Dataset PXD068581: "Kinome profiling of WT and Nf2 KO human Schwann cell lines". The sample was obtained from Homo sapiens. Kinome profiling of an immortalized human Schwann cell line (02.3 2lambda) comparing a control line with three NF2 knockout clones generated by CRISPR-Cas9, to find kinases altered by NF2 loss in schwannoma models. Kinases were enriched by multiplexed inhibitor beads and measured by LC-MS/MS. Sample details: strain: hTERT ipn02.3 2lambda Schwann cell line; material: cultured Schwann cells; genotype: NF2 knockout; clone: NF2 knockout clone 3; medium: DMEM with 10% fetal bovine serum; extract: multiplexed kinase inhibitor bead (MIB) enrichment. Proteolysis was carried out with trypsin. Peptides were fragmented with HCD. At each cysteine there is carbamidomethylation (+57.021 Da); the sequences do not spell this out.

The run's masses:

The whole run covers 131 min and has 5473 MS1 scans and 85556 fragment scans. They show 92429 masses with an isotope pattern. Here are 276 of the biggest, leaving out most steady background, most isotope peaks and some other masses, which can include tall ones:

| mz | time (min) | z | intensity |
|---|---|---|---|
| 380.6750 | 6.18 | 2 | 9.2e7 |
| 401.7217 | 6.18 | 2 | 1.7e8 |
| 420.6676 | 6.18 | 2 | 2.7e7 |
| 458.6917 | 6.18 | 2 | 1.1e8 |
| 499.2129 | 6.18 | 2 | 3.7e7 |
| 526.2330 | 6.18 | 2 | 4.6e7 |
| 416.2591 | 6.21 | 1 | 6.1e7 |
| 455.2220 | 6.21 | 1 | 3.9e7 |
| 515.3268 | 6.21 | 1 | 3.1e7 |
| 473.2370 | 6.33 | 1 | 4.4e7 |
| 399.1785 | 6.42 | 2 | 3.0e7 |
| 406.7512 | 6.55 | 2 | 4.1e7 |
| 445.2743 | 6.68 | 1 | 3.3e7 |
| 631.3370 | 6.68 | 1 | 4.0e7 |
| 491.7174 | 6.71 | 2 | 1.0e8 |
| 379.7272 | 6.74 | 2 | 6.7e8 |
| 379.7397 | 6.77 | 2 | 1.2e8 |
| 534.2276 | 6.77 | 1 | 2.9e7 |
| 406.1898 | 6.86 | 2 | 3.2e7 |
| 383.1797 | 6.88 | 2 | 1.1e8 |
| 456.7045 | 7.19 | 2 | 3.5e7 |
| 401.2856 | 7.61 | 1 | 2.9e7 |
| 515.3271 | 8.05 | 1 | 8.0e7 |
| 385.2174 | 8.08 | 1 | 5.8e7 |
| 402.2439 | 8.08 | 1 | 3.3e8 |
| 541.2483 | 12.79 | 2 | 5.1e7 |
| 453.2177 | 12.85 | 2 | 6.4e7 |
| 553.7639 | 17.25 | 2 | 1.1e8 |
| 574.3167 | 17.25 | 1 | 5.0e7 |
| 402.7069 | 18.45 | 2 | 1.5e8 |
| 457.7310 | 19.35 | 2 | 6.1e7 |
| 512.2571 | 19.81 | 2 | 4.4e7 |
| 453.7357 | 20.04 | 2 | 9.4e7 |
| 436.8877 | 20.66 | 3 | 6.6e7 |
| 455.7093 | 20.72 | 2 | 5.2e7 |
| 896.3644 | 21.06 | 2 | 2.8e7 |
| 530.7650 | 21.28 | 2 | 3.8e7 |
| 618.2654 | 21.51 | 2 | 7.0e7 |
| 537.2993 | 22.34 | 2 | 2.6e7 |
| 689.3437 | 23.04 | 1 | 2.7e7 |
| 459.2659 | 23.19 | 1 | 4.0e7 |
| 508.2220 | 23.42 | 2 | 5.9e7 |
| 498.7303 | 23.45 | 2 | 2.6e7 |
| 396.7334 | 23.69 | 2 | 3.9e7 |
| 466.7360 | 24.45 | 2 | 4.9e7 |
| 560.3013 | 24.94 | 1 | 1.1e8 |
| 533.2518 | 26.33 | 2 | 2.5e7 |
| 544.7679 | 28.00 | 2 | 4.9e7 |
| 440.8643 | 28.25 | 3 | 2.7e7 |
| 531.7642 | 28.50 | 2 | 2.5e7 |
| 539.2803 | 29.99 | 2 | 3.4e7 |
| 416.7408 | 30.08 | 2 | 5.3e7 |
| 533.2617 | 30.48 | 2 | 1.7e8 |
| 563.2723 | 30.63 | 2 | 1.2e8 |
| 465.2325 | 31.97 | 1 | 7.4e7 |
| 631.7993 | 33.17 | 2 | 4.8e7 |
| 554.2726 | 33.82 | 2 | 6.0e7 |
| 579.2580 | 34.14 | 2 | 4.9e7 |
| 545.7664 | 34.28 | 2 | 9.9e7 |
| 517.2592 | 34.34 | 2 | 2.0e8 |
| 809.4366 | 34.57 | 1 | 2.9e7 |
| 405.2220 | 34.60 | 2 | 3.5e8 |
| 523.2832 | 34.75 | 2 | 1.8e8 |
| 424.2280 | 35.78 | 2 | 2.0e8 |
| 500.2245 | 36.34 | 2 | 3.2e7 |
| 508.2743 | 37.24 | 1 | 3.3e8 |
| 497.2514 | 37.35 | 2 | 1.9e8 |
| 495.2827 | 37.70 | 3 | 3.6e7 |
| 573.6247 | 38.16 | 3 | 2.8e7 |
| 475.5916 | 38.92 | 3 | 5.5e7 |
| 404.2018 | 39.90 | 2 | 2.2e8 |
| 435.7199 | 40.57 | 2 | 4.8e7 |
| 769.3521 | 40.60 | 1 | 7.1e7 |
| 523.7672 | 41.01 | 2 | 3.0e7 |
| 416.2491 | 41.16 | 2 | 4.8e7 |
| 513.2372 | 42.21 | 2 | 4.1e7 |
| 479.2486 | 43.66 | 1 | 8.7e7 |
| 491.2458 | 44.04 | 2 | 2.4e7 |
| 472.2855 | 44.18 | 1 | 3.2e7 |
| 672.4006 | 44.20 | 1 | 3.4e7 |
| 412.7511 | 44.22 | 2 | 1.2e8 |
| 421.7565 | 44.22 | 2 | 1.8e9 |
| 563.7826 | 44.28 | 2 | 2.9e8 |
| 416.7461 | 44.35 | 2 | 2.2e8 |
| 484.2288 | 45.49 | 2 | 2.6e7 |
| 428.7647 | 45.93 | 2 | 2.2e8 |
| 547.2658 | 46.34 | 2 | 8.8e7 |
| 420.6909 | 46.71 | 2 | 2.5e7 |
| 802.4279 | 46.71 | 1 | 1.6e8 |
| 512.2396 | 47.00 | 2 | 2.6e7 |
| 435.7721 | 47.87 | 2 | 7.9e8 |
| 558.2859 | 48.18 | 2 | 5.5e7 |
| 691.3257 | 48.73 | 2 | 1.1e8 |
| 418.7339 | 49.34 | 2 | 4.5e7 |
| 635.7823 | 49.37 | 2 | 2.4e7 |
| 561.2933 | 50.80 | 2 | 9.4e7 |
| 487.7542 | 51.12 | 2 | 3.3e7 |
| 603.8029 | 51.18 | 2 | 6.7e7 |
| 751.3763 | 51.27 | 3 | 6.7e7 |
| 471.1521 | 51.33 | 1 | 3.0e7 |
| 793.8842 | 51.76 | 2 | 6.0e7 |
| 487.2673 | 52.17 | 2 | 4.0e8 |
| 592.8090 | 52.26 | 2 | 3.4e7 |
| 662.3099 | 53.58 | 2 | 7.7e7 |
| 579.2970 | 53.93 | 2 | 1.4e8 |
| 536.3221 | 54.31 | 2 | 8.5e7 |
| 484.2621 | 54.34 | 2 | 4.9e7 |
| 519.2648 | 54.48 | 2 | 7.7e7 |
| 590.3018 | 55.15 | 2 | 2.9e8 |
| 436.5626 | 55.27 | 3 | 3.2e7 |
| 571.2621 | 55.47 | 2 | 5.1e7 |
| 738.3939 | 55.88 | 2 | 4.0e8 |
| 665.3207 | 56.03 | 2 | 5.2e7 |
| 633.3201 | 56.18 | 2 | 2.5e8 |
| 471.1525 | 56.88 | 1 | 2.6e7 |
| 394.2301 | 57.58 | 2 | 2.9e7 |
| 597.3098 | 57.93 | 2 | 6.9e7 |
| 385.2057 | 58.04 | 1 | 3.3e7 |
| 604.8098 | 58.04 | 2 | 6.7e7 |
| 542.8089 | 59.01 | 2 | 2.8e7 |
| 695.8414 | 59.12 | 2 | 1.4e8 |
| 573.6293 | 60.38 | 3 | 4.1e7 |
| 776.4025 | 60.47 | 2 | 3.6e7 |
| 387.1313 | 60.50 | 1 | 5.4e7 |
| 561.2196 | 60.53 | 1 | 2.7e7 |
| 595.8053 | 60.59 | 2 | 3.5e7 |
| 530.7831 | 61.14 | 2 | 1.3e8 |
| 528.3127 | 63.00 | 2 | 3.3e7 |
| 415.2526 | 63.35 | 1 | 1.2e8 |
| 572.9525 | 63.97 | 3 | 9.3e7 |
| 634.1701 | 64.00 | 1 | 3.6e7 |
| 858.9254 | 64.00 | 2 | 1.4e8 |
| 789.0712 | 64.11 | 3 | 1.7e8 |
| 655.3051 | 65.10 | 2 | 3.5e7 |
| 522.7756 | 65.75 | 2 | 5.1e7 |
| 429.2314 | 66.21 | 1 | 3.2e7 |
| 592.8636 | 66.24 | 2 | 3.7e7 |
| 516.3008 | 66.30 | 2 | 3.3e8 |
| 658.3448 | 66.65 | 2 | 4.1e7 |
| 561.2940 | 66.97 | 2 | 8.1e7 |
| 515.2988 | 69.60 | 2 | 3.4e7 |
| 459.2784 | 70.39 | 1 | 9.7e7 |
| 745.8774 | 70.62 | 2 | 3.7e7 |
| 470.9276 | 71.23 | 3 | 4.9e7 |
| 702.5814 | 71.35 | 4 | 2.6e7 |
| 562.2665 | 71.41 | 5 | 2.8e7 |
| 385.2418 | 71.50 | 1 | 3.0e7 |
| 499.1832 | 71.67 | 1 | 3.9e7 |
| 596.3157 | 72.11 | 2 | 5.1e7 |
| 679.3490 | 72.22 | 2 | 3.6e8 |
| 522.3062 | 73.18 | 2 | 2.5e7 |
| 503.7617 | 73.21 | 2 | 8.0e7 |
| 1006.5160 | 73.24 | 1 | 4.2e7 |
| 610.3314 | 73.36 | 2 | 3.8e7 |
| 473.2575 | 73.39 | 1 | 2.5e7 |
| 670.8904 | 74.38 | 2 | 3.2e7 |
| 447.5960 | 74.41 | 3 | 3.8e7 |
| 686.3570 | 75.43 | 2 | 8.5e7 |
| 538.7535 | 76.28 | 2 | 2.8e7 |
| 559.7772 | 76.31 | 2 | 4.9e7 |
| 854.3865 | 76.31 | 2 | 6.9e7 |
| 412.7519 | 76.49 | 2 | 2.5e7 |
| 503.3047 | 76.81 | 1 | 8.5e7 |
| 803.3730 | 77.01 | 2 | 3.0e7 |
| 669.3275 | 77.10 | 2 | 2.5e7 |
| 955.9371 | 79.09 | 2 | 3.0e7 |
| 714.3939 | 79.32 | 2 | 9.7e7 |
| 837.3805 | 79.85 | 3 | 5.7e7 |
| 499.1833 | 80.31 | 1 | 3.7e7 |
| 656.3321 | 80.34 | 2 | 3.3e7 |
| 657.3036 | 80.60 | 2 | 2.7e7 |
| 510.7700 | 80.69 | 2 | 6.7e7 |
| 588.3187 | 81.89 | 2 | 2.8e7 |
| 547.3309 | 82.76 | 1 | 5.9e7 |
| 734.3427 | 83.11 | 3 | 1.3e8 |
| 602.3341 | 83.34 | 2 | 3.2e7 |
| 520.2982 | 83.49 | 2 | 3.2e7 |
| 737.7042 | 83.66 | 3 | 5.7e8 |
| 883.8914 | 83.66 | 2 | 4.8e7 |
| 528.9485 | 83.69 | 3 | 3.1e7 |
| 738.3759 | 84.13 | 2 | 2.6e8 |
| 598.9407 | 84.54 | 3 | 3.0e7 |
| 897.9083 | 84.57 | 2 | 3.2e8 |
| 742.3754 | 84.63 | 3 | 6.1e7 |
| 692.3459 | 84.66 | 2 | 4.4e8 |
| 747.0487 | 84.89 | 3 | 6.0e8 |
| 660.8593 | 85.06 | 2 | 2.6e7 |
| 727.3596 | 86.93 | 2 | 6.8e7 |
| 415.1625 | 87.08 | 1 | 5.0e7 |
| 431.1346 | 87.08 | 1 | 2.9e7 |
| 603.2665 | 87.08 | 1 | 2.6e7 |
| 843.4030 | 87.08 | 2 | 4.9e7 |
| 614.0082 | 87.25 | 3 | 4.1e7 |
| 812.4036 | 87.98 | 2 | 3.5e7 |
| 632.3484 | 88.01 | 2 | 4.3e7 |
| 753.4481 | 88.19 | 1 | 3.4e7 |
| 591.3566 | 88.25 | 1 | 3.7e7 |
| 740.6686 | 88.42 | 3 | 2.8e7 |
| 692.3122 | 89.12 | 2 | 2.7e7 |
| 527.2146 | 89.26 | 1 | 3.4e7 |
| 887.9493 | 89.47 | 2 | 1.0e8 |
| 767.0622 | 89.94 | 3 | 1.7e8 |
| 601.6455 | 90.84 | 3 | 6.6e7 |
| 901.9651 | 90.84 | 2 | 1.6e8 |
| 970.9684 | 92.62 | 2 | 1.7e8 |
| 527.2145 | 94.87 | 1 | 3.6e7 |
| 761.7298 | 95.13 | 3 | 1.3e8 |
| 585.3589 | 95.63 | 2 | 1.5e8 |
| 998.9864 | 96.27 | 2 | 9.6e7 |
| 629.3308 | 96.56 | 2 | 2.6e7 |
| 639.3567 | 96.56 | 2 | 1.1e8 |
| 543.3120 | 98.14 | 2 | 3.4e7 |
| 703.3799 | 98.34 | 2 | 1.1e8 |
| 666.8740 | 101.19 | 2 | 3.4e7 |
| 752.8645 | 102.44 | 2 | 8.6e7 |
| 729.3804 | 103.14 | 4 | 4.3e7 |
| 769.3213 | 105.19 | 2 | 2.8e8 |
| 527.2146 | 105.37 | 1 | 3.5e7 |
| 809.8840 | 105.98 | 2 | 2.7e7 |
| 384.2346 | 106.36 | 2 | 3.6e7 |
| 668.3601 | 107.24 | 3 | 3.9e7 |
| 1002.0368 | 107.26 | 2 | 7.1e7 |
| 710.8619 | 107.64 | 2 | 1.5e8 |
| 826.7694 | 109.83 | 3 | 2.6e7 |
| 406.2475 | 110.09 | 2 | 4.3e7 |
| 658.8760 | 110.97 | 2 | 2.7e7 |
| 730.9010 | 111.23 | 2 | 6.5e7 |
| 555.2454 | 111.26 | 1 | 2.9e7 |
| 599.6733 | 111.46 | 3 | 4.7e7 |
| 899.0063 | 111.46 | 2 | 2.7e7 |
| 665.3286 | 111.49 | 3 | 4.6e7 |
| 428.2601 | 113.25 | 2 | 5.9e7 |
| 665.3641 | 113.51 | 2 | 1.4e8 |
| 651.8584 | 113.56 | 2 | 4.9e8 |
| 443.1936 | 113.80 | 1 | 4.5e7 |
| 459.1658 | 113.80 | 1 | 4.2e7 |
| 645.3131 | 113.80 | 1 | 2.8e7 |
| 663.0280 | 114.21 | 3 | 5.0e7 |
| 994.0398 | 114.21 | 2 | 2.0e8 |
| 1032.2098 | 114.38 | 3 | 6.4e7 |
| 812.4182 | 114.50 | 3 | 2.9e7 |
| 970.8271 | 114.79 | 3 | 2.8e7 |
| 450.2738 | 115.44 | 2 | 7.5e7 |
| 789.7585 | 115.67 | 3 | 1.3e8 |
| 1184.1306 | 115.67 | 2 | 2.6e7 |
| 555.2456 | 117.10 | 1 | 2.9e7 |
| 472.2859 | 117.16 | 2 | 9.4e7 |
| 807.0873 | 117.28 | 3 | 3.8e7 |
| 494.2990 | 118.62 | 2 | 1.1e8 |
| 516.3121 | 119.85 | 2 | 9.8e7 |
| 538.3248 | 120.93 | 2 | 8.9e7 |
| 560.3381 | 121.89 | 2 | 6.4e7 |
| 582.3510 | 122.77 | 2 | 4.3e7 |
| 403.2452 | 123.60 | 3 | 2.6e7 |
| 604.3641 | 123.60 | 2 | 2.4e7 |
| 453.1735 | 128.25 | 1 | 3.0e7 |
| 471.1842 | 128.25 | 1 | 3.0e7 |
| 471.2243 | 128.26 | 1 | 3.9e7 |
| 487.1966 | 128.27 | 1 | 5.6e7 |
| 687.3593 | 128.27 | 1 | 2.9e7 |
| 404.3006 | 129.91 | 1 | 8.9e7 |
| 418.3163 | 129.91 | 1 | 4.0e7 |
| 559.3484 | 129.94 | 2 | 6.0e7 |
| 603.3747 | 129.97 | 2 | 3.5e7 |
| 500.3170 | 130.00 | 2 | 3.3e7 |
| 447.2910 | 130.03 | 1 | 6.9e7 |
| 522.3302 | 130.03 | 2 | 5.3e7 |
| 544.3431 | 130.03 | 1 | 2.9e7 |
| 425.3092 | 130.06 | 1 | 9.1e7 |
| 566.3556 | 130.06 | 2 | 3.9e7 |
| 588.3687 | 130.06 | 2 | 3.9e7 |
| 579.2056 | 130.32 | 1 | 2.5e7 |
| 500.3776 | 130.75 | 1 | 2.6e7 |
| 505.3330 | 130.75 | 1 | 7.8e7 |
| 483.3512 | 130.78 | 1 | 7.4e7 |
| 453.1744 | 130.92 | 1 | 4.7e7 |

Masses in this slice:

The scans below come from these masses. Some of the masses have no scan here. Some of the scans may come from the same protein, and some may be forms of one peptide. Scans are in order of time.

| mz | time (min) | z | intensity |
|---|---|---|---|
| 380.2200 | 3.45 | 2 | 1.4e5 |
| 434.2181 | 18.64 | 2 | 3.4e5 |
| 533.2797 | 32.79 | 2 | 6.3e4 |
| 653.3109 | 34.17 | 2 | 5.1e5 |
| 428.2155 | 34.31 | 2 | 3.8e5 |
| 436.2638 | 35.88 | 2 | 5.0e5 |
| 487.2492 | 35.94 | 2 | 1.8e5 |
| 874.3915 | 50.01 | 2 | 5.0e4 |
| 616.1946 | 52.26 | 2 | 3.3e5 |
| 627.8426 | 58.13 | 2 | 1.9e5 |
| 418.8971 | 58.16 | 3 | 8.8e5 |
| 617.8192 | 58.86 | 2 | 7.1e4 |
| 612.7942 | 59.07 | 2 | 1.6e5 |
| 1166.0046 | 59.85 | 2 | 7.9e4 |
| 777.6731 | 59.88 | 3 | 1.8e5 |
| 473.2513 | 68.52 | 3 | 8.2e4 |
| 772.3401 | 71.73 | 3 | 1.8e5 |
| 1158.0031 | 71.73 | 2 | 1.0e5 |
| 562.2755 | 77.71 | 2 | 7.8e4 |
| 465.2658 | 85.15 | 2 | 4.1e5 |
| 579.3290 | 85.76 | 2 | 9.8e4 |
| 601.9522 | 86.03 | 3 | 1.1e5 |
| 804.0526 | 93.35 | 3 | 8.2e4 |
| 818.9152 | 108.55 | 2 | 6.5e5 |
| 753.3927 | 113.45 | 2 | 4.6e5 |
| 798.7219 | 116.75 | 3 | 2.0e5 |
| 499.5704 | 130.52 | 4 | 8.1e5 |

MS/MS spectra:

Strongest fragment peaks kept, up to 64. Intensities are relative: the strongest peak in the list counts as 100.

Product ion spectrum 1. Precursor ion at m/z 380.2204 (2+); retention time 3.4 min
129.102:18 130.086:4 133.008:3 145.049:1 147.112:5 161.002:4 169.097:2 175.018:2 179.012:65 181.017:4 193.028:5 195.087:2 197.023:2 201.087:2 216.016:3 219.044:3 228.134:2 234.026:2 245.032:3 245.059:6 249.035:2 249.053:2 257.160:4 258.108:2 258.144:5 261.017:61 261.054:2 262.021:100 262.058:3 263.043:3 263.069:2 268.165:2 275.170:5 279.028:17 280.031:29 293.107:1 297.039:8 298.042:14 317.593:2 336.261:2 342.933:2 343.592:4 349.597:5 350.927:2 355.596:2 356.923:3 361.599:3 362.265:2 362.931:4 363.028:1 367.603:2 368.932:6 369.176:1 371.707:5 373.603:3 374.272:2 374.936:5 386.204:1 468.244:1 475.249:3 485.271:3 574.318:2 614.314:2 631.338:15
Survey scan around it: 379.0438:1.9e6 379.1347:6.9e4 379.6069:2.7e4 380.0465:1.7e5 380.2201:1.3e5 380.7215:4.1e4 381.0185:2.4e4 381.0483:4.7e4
Ranking: {"KGVAEQK": 0.90}
Source protein: DNA-dependent protein kinase catalytic subunit (PRKDC, P78527)
Annotated peaks:
y1: 147.11
y2: 275.17
y4: 475.25
y5: 574.32
y6: 631.34
b5: 485.27
y1-H2O: 129.10
y1-NH3: 130.09
y2-H2O: 257.16
y2-NH3: 258.14
y3-H2O: 386.20
y6-NH3: 614.31
b2-NH3: 169.10
b3-NH3: 268.17
b5-NH3: 468.24
p-NH3²⁺: 371.71

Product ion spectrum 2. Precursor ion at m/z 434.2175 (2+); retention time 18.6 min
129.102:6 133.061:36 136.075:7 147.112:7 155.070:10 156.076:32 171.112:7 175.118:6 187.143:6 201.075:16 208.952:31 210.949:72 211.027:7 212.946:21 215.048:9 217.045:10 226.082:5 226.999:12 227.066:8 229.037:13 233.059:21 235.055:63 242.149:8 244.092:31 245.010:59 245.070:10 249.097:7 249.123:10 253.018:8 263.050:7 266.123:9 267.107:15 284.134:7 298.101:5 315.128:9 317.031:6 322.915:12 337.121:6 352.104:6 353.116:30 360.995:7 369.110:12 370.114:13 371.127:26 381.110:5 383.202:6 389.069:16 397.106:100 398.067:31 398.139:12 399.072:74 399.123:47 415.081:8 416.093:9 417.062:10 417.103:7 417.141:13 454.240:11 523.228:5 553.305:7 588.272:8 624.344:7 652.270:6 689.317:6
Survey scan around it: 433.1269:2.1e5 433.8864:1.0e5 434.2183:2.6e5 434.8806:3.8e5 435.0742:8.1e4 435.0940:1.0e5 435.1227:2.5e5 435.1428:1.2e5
Ranking: {"DQAVAVQH": 0.90}
Source protein: DNA-dependent protein kinase catalytic subunit (PRKDC, P78527)
Annotated peaks:
y1: 156.08
y2: 284.13
y3: 383.20
y4: 454.24
y5: 553.31
y6: 624.34
b2: 244.09
b3: 315.13
y2-H2O: 266.12
y2-NH3: 267.11
b2-H2O: 226.08
b2-NH3: 227.07
b3-NH3: 298.10

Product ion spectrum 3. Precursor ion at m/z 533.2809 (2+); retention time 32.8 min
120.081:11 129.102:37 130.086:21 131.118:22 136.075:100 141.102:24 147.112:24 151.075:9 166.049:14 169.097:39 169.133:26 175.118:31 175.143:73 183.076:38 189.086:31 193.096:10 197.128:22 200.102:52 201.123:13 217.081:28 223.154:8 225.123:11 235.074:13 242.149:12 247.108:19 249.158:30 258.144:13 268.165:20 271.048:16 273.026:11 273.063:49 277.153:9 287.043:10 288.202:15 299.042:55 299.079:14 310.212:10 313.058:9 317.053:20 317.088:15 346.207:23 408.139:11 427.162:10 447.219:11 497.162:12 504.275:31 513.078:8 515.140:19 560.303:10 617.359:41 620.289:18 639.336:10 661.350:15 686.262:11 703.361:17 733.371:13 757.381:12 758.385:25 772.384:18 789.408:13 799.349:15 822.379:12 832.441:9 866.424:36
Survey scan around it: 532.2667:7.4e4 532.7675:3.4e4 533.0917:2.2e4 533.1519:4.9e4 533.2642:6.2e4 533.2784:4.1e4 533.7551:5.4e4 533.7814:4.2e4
Ranking: {"LYQTLNEGK": 0.99}
Source protein: Nesprin-2 (SYNE2, Q8WXH0)
Annotated peaks:
y1: 147.11
y4: 447.22
y5: 560.30
y6: 661.35
y7: 789.41
b2: 277.15
y1-H2O: 129.10
y1-NH3: 130.09
y7-NH3: 772.38
a2: 249.16
imm. Y: 136.08

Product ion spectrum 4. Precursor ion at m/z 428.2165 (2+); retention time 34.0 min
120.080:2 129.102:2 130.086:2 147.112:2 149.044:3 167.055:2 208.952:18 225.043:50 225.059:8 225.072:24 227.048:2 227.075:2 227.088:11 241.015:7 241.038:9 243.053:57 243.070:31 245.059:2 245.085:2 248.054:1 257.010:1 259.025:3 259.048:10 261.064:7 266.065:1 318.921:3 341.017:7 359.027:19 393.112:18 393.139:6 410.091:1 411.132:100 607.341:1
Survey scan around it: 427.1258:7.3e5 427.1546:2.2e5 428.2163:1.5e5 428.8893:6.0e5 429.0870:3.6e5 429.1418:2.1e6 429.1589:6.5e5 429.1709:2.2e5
Ranking: {"TM[+15.9949]DVFVK": 0.35}
Source protein: DNA-dependent protein kinase catalytic subunit (PRKDC, P78527), if the peptide is right
Annotated peaks:
y1: 147.11
y5: 607.34
y1-H2O: 129.10
y1-NH3: 130.09
imm. F: 120.08

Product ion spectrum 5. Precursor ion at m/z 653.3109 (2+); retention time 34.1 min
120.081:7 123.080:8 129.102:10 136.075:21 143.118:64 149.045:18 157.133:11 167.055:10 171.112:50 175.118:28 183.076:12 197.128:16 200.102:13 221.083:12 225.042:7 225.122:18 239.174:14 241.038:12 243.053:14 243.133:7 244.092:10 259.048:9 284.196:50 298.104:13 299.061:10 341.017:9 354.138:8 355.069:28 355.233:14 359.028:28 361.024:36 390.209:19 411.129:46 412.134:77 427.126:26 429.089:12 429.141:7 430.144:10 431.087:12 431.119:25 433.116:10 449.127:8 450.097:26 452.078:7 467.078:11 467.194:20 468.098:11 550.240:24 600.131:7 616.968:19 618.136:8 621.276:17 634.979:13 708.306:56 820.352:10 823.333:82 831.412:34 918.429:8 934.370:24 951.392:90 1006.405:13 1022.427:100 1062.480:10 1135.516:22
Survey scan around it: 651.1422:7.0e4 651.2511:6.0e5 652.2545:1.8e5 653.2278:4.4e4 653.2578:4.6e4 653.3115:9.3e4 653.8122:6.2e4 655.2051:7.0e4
Ranking: {"GILAQDSACSQR": 0.99}
Source protein: DNA-dependent protein kinase catalytic subunit (PRKDC, P78527)
Annotated peaks:
y1: 175.12
y3: 390.21
y4: 550.24
y5: 621.28
y6: 708.31
y7: 823.33
y8: 951.39
y9: 1022.43
y10: 1135.52
b2: 171.11
b3: 284.20
b4: 355.23
y8-NH3: 934.37
y8-H2O²⁺: 467.19
a2: 143.12
int. AQ: 200.10
int. QD: 244.09

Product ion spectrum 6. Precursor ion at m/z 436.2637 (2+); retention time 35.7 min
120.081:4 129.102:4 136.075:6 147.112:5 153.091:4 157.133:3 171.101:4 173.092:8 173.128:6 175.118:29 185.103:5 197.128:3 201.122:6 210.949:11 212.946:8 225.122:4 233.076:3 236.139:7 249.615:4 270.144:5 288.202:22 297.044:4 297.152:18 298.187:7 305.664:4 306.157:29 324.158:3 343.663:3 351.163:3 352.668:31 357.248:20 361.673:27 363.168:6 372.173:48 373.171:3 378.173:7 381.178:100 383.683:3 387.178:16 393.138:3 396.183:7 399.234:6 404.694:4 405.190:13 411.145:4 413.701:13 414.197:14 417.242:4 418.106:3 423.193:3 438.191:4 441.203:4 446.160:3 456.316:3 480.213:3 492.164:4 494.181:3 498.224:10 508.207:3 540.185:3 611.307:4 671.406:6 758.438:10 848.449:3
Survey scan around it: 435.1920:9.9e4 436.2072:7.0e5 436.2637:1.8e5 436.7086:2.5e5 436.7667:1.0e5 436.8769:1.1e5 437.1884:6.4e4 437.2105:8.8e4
Ranking: {"LSSQVPLK": 0.80}
Source protein: DNA-dependent protein kinase catalytic subunit (PRKDC, P78527), if the peptide is right
Annotated peaks:
y1: 147.11
y3: 357.25
y4: 456.32
y6: 671.41
y7: 758.44
b2: 201.12
y1-H2O: 129.10
b3-H2O: 270.14
a2: 173.13

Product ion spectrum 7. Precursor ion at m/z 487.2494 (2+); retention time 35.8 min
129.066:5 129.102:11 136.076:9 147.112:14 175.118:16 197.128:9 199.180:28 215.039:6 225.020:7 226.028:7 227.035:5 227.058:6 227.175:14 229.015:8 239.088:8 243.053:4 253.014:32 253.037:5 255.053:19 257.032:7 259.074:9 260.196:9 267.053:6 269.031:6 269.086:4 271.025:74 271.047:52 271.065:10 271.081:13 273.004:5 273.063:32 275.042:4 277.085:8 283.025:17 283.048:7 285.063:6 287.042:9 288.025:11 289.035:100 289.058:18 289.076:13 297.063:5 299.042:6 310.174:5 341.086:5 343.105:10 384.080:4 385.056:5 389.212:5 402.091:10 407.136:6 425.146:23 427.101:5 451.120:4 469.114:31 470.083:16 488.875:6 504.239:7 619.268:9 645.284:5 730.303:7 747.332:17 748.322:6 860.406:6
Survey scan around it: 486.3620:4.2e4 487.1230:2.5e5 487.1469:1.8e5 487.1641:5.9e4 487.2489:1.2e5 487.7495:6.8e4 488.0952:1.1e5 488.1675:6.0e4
Ranking: {"LLQDDVDR": 0.90}
Source protein: DNA-dependent protein kinase catalytic subunit (PRKDC, P78527)
Annotated peaks:
y1: 175.12
y3: 389.21
y4: 504.24
y5: 619.27
y6: 747.33
y7: 860.41
b2: 227.18
y6-NH3: 730.30
a2: 199.18

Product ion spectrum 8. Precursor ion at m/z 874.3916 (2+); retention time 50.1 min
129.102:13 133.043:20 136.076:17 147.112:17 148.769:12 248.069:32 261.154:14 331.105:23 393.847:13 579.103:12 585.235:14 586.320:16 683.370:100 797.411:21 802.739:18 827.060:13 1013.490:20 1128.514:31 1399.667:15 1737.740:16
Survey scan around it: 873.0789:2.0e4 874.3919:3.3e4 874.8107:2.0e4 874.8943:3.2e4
Ranking: {"CSTASIDSENPPDLNK": 0.99}
Source protein: DNA-dependent protein kinase catalytic subunit (PRKDC, P78527)
Annotated peaks:
y1: 147.11
y2: 261.15
y5: 586.32
y6: 683.37
y7: 797.41
y9: 1013.49
y10: 1128.51
y13: 1399.67
b2: 248.07
y1-H2O: 129.10
b3-H2O: 331.11
a1: 133.04

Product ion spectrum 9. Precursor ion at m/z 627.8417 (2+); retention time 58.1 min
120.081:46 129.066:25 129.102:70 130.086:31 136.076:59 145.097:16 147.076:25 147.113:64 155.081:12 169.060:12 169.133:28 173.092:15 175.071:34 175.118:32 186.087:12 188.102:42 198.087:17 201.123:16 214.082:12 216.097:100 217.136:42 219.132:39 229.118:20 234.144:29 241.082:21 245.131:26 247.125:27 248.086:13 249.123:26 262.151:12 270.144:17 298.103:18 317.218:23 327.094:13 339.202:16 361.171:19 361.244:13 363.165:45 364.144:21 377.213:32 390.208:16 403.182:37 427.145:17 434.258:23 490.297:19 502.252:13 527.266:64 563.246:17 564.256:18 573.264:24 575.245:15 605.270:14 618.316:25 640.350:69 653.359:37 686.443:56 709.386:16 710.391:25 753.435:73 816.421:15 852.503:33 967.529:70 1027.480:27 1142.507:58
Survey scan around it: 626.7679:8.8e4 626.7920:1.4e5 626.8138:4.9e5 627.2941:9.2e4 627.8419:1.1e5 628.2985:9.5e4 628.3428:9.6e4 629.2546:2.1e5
Ranking: {"SSIDVLLHQSR": 0.99}
Source protein: DNA-dependent protein kinase catalytic subunit (PRKDC, P78527)
Annotated peaks:
y1: 175.12
y2: 262.15
y3: 390.21
y4: 527.27
y5: 640.35
y6: 753.44
y7: 852.50
y8: 967.53
b2: 175.07
b4: 403.18
b5: 502.25
b3-H2O: 270.14
a2: 147.08

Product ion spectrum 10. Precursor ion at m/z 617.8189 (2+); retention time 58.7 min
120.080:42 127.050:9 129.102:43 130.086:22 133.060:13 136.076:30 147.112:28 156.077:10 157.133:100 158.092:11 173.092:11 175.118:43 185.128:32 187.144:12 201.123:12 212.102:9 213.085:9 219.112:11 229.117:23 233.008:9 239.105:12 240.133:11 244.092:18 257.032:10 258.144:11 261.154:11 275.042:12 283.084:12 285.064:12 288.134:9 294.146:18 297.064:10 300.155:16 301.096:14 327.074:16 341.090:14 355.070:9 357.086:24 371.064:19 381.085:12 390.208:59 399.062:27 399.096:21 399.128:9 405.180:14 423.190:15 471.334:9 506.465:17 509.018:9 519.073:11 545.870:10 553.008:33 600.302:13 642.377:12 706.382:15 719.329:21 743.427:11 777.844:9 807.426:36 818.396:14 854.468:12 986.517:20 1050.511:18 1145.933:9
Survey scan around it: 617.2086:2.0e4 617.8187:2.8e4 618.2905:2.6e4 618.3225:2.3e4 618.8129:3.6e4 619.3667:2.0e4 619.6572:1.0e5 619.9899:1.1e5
Ranking: {"ALDQTGLLEM[+15.9949]K": 0.99}
Source protein: Protein transport protein Sec23A (SEC23A, Q15436) (or a close relative)
Annotated peaks:
y1: 147.11
y2: 294.15
y3: 423.19
y6: 706.38
y7: 807.43
y9: 1050.51
b2: 185.13
b3: 300.16
y1-H2O: 129.10
y1-NH3: 130.09
y3-H2O: 405.18
y6-CH4SO: 642.38
y7-CH4SO: 743.43
y9-CH4SO: 986.52
a2: 157.13

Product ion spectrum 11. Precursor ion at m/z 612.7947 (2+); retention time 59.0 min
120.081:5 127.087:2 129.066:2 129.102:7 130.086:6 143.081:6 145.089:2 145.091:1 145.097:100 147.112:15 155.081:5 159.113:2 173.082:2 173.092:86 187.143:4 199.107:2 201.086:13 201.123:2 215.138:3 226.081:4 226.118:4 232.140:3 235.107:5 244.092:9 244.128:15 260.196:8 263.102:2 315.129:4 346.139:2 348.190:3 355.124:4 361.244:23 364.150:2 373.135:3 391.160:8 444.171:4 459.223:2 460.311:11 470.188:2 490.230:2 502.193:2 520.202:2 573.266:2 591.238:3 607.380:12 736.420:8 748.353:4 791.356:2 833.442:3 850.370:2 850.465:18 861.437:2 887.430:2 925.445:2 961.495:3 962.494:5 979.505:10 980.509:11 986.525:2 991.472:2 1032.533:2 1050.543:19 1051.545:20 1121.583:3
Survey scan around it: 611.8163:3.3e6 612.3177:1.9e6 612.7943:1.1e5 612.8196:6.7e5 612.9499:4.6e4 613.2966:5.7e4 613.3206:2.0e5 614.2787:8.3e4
Ranking: {"DFTLTQTADGR": 0.50, "EDQFRCKNK": 0.10}
Different peptides fit this precursor.
Source protein: DNA-dependent protein kinase catalytic subunit (PRKDC, P78527), if the peptide is right
Annotated peaks, taking the likeliest candidate:
y2: 232.14
y7: 748.35
y8: 861.44
y9: 962.49
b2: 263.10
b3: 364.15
b3-H2O: 346.14
b4-H2O: 459.22
a2: 235.11
imm. F: 120.08

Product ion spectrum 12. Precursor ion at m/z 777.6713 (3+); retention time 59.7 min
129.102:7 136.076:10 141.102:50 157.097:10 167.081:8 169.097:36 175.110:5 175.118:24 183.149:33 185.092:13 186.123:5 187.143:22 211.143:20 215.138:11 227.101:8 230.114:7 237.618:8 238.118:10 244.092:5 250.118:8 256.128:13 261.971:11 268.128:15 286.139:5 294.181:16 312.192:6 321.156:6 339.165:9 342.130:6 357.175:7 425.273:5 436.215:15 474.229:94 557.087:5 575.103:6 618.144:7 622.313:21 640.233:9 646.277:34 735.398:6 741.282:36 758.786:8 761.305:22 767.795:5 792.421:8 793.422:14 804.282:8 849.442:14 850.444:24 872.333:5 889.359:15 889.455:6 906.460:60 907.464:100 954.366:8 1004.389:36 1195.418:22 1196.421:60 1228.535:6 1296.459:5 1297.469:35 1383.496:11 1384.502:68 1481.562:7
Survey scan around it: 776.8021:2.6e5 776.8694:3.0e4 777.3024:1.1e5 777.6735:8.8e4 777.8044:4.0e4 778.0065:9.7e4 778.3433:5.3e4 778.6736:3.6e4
Ranking: {"LTPLPEDNSM[+15.9949]NVDQDGDPSDR": 0.99}
Source protein: DNA-dependent protein kinase catalytic subunit (PRKDC, P78527)
Annotated peaks:
y1: 175.12
y4: 474.23
y4²⁺: 237.62
y6: 646.28
y7: 761.31
y8: 889.36
y9: 1004.39
b2: 215.14
b3: 312.19
b4: 425.27
y8-NH3: 872.33
b3-H2O: 294.18
a2: 187.14
int. PED: 342.13

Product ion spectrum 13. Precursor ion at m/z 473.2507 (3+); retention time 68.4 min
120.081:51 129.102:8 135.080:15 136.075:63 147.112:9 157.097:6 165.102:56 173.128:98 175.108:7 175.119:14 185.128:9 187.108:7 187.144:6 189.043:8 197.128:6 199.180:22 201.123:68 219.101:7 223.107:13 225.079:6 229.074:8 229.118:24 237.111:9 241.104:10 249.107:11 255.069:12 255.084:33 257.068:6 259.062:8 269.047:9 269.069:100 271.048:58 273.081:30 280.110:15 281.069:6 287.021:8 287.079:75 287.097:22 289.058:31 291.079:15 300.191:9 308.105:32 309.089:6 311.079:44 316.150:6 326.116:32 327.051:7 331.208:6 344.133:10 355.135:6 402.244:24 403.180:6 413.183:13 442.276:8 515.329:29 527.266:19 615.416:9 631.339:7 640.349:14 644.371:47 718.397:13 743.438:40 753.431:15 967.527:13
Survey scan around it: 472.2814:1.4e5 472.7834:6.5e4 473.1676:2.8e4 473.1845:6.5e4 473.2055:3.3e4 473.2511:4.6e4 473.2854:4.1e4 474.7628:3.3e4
Relative to scan 9, this peptide measures about 163.06 Da heavier. The peaks in common include scan 9's y1, y4, y5, y6 and y8.
Ranking: {"YSSIDVLLHQSR": 0.85}
Source protein: DNA-dependent protein kinase catalytic subunit (PRKDC, P78527)
Annotated peaks:
y1: 175.12
y4: 527.27
y5: 640.35
y6: 753.43
y8: 967.53
a2: 223.11
imm. Y: 136.08

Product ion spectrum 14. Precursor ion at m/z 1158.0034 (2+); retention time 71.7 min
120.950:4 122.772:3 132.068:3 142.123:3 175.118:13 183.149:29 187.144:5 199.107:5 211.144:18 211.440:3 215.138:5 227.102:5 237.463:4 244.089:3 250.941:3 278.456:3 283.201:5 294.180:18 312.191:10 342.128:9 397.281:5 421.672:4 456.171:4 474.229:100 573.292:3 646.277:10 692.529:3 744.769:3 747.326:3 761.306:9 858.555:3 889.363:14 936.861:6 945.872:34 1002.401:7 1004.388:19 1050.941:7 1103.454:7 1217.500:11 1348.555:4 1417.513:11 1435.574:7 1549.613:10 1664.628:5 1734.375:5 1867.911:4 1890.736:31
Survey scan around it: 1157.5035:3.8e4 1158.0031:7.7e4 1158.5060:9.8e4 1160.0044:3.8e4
Compared with scan 12, this peptide measures about 16.00 Da lighter. The peaks in common include scan 12's b2, b3, y1, y4, y6, y7, y8 and y9.
Ranking: {"LTPLPEDNSMNVDQDGDPSDR": 0.99}
Source protein: DNA-dependent protein kinase catalytic subunit (PRKDC, P78527)
Annotated peaks:
y1: 175.12
y4: 474.23
y6: 646.28
y7: 761.31
y8: 889.36
y9: 1004.39
y10: 1103.45
y11: 1217.50
y13: 1435.57
y14: 1549.61
y15: 1664.63
y17: 1890.74
y17²⁺: 945.87
y19²⁺: 1050.94
b2: 215.14
b3: 312.19
y17-H2O²⁺: 936.86
b3-H2O: 294.18
a2: 187.14
int. PL-CO: 183.15
int. TP: 199.11
int. PL: 211.14
int. PE: 227.10
int. PED: 342.13
int. PEDN: 456.17

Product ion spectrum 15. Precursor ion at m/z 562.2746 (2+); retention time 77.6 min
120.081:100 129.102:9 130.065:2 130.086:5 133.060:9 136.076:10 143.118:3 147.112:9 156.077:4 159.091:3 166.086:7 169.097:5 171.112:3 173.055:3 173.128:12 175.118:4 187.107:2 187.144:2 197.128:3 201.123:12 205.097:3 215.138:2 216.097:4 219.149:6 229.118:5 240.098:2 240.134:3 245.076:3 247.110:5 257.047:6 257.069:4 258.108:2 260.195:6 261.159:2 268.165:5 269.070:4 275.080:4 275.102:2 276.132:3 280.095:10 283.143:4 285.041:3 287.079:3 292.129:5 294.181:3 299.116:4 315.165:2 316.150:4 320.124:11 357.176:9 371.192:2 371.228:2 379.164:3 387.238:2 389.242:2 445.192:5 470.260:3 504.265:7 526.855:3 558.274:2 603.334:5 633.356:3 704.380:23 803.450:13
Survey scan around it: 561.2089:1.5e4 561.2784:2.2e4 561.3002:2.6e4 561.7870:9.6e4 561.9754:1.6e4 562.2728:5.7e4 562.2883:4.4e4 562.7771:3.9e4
Ranking: {"VEQLFQVM[+15.9949]N": 0.70}
Source protein: DNA-dependent protein kinase catalytic subunit (PRKDC, P78527), if the peptide is right
Annotated peaks:
y1: 133.06
y2: 280.10
y3: 379.16
b2: 229.12
b3: 357.18
b4: 470.26
y2-CH4SO: 216.10
y3-CH4SO: 315.17
a2: 201.12
int. EQL: 371.19
imm. F: 120.08

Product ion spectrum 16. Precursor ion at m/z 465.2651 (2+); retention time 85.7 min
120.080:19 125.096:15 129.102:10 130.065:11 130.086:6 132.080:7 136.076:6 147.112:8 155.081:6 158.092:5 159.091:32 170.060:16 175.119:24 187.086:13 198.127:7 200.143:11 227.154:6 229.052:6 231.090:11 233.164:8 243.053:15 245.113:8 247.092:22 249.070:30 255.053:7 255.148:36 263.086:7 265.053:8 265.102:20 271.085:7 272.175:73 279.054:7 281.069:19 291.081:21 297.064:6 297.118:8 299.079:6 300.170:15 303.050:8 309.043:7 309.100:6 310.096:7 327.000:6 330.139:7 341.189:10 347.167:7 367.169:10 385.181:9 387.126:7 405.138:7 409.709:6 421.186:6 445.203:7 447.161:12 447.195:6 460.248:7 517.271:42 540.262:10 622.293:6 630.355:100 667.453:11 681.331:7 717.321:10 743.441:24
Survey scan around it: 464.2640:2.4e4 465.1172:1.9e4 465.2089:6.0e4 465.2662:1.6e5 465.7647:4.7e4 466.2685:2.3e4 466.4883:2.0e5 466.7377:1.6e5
Ranking: {"WILGIGDR": 0.99}
Source protein: DNA-dependent protein kinase catalytic subunit (PRKDC, P78527)
Annotated peaks:
y1: 175.12
y3: 347.17
y4: 460.25
y5: 517.27
y6: 630.36
y7: 743.44
b2: 300.17
y1-NH3: 158.09
y3-NH3: 330.14
a2: 272.18
imm. W: 159.09

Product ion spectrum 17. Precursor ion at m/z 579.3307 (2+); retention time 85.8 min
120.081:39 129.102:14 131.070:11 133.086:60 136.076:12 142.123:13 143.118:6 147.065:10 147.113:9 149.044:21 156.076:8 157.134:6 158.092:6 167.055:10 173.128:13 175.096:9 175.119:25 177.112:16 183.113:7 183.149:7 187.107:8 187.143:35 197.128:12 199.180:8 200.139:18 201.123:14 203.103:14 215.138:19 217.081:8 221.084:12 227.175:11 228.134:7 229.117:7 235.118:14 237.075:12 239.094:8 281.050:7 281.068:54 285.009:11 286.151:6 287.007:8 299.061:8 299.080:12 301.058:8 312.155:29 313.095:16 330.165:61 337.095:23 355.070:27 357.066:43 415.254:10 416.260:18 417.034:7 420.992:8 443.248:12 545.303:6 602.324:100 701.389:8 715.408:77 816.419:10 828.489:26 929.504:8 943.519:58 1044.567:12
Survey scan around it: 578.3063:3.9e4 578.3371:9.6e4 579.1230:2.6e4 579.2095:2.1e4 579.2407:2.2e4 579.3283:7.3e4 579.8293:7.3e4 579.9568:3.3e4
Ranking: {"LTDLLGELQR": 0.99}
Source protein: Protein transport protein Sec23A (SEC23A, Q15436) (or a close relative)
Annotated peaks:
y1: 175.12
y3: 416.26
y4: 545.30
y5: 602.32
y6: 715.41
y7: 828.49
y8: 943.52
y9: 1044.57
b2: 215.14
b3: 330.17
b4: 443.25
y1-NH3: 158.09
y2-NH3: 286.15
b2-H2O: 197.13
b3-H2O: 312.16
a2: 187.14
a4: 415.25
int. LL-CO: 199.18
int. DL-CO: 201.12
int. TD: 217.08
int. LL: 227.18
int. DL: 229.12

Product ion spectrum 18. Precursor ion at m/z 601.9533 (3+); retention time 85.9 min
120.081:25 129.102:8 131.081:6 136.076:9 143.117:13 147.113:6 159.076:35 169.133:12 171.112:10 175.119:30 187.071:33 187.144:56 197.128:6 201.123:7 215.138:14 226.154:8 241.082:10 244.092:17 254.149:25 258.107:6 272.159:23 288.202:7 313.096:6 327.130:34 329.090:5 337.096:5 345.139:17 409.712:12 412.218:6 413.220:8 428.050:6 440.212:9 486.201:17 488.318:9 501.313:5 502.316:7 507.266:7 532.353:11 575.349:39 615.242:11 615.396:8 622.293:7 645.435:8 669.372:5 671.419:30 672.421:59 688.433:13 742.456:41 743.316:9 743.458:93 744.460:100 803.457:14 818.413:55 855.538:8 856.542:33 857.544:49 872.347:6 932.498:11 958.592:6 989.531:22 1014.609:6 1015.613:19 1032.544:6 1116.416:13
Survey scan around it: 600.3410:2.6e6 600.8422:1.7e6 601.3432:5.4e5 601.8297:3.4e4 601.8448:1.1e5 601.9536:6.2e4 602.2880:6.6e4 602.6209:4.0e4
Ranking: {"M[+15.9949]E[-18.0106]VQEQEEDISSLIR": 0.70, "M[+15.9949]EVQE[-18.0106]QEEDISSLIR": 0.15}
Too few site-determining ions to place the modification firmly.
Source protein: DNA-dependent protein kinase catalytic subunit (PRKDC, P78527)
Annotated peaks, taking the likeliest candidate:
y1: 175.12
y2: 288.20
y4: 488.32
y5: 575.35
y6: 688.43
y7: 803.46
y8: 932.50
b4: 486.20
b5: 615.24
b7: 872.35
b9: 1116.42

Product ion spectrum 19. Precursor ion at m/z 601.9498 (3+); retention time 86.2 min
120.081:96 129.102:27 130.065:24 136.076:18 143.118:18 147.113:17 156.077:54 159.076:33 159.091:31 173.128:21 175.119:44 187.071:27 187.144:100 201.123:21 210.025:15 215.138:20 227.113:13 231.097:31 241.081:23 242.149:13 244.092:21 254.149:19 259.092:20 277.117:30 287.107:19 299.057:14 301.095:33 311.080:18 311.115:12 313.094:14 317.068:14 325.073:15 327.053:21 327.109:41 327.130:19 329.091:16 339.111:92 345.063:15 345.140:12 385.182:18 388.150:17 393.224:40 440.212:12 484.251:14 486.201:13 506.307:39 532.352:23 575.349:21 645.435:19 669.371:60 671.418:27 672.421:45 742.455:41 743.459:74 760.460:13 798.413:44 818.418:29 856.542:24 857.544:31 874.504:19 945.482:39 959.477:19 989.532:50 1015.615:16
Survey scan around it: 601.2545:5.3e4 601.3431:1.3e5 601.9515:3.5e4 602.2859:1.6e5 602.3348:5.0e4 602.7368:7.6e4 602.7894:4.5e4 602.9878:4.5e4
Ranking: {"EEFMPWVSQYLVM[+15.9949]K via the M+1 peak": 0.15, "M[+15.9949]E[-18.0106]VQEQEEDISSLIR": 0.10}
Different peptides fit this precursor.
Annotated peaks, taking the likeliest candidate:
y1: 147.11
y3: 393.22
y4: 506.31
y5: 669.37
b2: 259.09
y1-H2O: 129.10
y2-NH3: 277.12
b2-H2O: 241.08
b3-H2O: 388.15
a2: 231.10
imm. F: 120.08
imm. Y: 136.08
imm. W: 159.09

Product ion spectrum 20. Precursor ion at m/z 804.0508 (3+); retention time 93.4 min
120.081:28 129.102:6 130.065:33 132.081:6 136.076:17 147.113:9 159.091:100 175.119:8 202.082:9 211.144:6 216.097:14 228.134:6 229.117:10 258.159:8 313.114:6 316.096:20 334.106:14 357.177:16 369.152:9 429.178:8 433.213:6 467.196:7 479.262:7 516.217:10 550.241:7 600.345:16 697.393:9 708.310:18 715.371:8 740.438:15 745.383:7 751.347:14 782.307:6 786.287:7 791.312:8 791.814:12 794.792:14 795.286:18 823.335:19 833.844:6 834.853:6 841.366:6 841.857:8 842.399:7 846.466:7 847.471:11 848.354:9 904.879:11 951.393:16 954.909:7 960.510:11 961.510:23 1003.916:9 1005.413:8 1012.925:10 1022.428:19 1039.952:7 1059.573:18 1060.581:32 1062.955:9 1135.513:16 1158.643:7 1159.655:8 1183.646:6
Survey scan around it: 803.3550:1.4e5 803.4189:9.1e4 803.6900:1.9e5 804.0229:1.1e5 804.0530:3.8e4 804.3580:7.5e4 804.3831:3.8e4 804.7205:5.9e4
Against scan 5, the neutral mass is about 1104.52 Da heavier. The peaks in common include scan 5's y1, y4, y6, y7, y8, y9 and y10.
Ranking: {"VEQLFQVM[+15.9949]NGILAQDSACSQR": 0.99}
Source protein: DNA-dependent protein kinase catalytic subunit (PRKDC, P78527)
Annotated peaks:
y1: 175.12
y4: 550.24
y6: 708.31
y7: 823.34
y8: 951.39
y9: 1022.43
y10: 1135.51
b2: 229.12
b3: 357.18
b6: 745.38
y8-H2O²⁺: 467.20
y9-NH3: 1005.41
imm. F: 120.08
Likely interfering peptide: EGM[+15.9949]LVVNGVDLLSSR, charge 2, m/z 802.92; its peaks: b3 334.11, y8 846.47, y9 960.51, y10 1059.57, y11 1158.64

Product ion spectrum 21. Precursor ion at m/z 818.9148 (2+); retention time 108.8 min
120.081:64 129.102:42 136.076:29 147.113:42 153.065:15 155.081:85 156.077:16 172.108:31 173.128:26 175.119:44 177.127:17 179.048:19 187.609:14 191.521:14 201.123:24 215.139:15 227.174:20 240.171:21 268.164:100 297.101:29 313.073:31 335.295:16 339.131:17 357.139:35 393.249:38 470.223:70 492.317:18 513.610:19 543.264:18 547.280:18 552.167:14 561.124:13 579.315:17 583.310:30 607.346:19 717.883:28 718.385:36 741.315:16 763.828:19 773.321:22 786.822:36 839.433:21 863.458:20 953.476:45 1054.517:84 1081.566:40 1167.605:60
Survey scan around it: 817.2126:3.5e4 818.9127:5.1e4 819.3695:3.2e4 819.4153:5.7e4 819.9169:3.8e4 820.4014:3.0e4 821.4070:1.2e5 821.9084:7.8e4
Ranking: {"SDPGLLTNTMDVFVK": 0.99}
Source protein: DNA-dependent protein kinase catalytic subunit (PRKDC, P78527)
Annotated peaks:
y1: 147.11
y3: 393.25
y4: 492.32
y5: 607.35
y7: 839.43
y8: 953.48
y9: 1054.52
y10: 1167.61
y13²⁺: 717.88
b4: 357.14
b5: 470.22
b6: 583.31
y1-H2O: 129.10
b4-H2O: 339.13
int. PGL: 268.16
imm. F: 120.08
y13²⁺ 13C: 718.39

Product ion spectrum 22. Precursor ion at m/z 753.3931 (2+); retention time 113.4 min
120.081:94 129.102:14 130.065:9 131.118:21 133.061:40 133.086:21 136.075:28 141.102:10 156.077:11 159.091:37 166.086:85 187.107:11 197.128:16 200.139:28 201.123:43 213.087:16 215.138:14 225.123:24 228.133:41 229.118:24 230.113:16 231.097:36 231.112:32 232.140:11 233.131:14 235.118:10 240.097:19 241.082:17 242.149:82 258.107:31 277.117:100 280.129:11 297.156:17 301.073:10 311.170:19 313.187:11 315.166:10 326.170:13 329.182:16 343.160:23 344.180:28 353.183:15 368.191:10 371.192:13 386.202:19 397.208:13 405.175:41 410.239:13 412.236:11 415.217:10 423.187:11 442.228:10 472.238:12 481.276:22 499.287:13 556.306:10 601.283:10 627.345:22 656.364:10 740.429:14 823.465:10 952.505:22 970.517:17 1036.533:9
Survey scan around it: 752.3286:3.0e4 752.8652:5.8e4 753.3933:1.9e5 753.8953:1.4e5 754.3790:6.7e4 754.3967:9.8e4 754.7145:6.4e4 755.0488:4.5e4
Ranking: {"LQSVQALTEIQEF": 0.99}
Source protein: DNA-dependent protein kinase catalytic subunit (PRKDC, P78527)
Annotated peaks:
y1: 166.09
y3: 423.19
b2: 242.15
b3: 329.18
b5: 556.31
b6: 627.35
b7: 740.43
b9: 970.52
y2-H2O: 277.12
y3-H2O: 405.18
b2-NH3: 225.12
b3-H2O: 311.17
b4-H2O: 410.24
b8-H2O: 823.47
b9-H2O: 952.51
int. SV: 187.11
int. LT-H2O: 197.13
int. VQ-CO: 200.14
int. TE-H2O: 213.09
int. LT: 215.14
int. VQ: 228.13
int. QE-CO: 230.11
int. TE: 231.10
int. QE-H2O: 240.10
int. QE: 258.11
int. QSV-H2O: 297.16
int. QAL: 313.19
int. QSV: 315.17
int. LTE-H2O: 326.17
int. LTE: 344.18
int. EIQ-H2O: 353.18
int. EIQ: 371.19
int. SVQA: 386.20
int. ALTE: 415.22
int. TEIQ: 472.24
imm. F: 120.08

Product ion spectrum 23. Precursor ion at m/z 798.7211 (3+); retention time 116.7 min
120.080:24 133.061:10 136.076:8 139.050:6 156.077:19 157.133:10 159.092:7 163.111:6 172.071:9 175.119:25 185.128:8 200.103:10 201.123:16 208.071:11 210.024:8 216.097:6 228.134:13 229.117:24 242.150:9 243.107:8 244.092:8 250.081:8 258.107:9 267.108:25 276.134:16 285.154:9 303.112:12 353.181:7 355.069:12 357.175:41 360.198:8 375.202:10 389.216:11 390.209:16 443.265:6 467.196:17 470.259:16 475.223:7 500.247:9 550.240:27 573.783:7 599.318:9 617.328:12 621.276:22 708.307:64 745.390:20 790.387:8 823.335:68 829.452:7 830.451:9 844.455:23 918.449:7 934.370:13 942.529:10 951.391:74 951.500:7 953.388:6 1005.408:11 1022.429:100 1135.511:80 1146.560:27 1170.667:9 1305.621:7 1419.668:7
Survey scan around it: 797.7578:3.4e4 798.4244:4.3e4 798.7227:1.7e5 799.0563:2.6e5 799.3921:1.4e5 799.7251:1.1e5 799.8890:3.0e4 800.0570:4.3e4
Relative to scan 20, this peptide measures about 15.99 Da lighter. Recurring here: scan 20's b6, y1, y4, y6, y7, y8, y9 and y10.
Ranking: {"VEQLFQVMNGILAQDSACSQR": 0.99}
Source protein: DNA-dependent protein kinase catalytic subunit (PRKDC, P78527)
Annotated peaks:
y1: 175.12
y3: 390.21
y4: 550.24
y5: 621.28
y6: 708.31
y7: 823.34
y8: 951.39
y9: 1022.43
y10: 1135.51
y12: 1305.62
y13: 1419.67
b2: 229.12
b3: 357.18
b4: 470.26
b5: 617.33
b6: 745.39
b7: 844.46
b10: 1146.56
y4-NH3²⁺: 267.11
y8-NH3: 934.37
y8-H2O²⁺: 467.20
y9-NH3: 1005.41
b5-H2O: 599.32
a2: 201.12
int. LA-CO: 157.13
int. NG: 172.07
int. LA: 185.13
int. AQ: 200.10
int. SQ: 216.10
int. QV: 228.13
int. QL: 242.15
int. QD: 244.09
int. EQ: 258.11
int. FQ: 276.13
int. NGI: 285.15
int. MNG: 303.11
int. FQV: 375.20
int. QLF: 389.22
imm. F: 120.08

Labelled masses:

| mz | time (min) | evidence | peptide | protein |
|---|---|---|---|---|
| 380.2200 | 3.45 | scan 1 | KGVAEQK | PRKDC |
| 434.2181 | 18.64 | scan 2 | DQAVAVQH | PRKDC |
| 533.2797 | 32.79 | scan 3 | LYQTLNEGK | SYNE2 |
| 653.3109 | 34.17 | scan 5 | GILAQDSACSQR | PRKDC |
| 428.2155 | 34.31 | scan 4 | TM[+15.9949]DVFVK (only a guess) | PRKDC, if the peptide is right |
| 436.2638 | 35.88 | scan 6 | LSSQVPLK (uncertain) | PRKDC, if the peptide is right |
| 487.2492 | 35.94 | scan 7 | LLQDDVDR | PRKDC |
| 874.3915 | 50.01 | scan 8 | CSTASIDSENPPDLNK | PRKDC |
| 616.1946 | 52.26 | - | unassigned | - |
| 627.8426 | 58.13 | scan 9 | SSIDVLLHQSR | PRKDC |
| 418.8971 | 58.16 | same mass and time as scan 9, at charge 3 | SSIDVLLHQSR | PRKDC |
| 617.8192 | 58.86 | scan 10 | ALDQTGLLEM[+15.9949]K | SEC23A (or a close relative) |
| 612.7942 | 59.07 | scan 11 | DFTLTQTADGR (uncertain) | PRKDC, if the peptide is right |
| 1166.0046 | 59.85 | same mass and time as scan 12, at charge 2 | LTPLPEDNSM[+15.9949]NVDQDGDPSDR | PRKDC |
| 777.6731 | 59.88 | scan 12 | LTPLPEDNSM[+15.9949]NVDQDGDPSDR | PRKDC |
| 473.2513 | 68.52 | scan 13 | YSSIDVLLHQSR | PRKDC |
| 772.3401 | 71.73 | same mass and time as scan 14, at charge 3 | LTPLPEDNSMNVDQDGDPSDR | PRKDC |
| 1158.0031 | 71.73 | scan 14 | LTPLPEDNSMNVDQDGDPSDR | PRKDC |
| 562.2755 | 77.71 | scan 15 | VEQLFQVM[+15.9949]N (uncertain) | PRKDC, if the peptide is right |
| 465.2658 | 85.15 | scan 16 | WILGIGDR | PRKDC |
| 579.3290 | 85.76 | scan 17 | LTDLLGELQR | SEC23A (or a close relative) |
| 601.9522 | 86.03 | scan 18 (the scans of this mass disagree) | M[+15.9949]E[-18.0106]VQEQEEDISSLIR (site uncertain) | PRKDC |
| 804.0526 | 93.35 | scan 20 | VEQLFQVM[+15.9949]NGILAQDSACSQR | PRKDC |
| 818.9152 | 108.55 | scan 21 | SDPGLLTNTMDVFVK | PRKDC |
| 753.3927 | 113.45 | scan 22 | LQSVQALTEIQEF | PRKDC |
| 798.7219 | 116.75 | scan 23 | VEQLFQVMNGILAQDSACSQR | PRKDC |
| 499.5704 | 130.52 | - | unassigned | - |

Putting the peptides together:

- Scans 1, 2, 5, 7, 8, 9, 12, 13, 14, 16, 18, 20, 21, 22 and 23: 13 peptides of DNA-dependent protein kinase catalytic subunit (PRKDC, P78527). These scans cover residues 2746-2752, 3014-3029, 3091-3098, 3114-3125, 3129-3141, 3197-3232, 3509-3516, 3764-3784, 3916-3923 and 3993-4007 of its 4128 residues. Scans 4, 6, 11 and 15 may belong here too.
- Scans 10 and 17: 2 peptides of Protein transport protein Sec23A (SEC23A, Q15436). These scans cover residues 240-249 and 351-361 of its 765 residues. Each could also come from a close relative.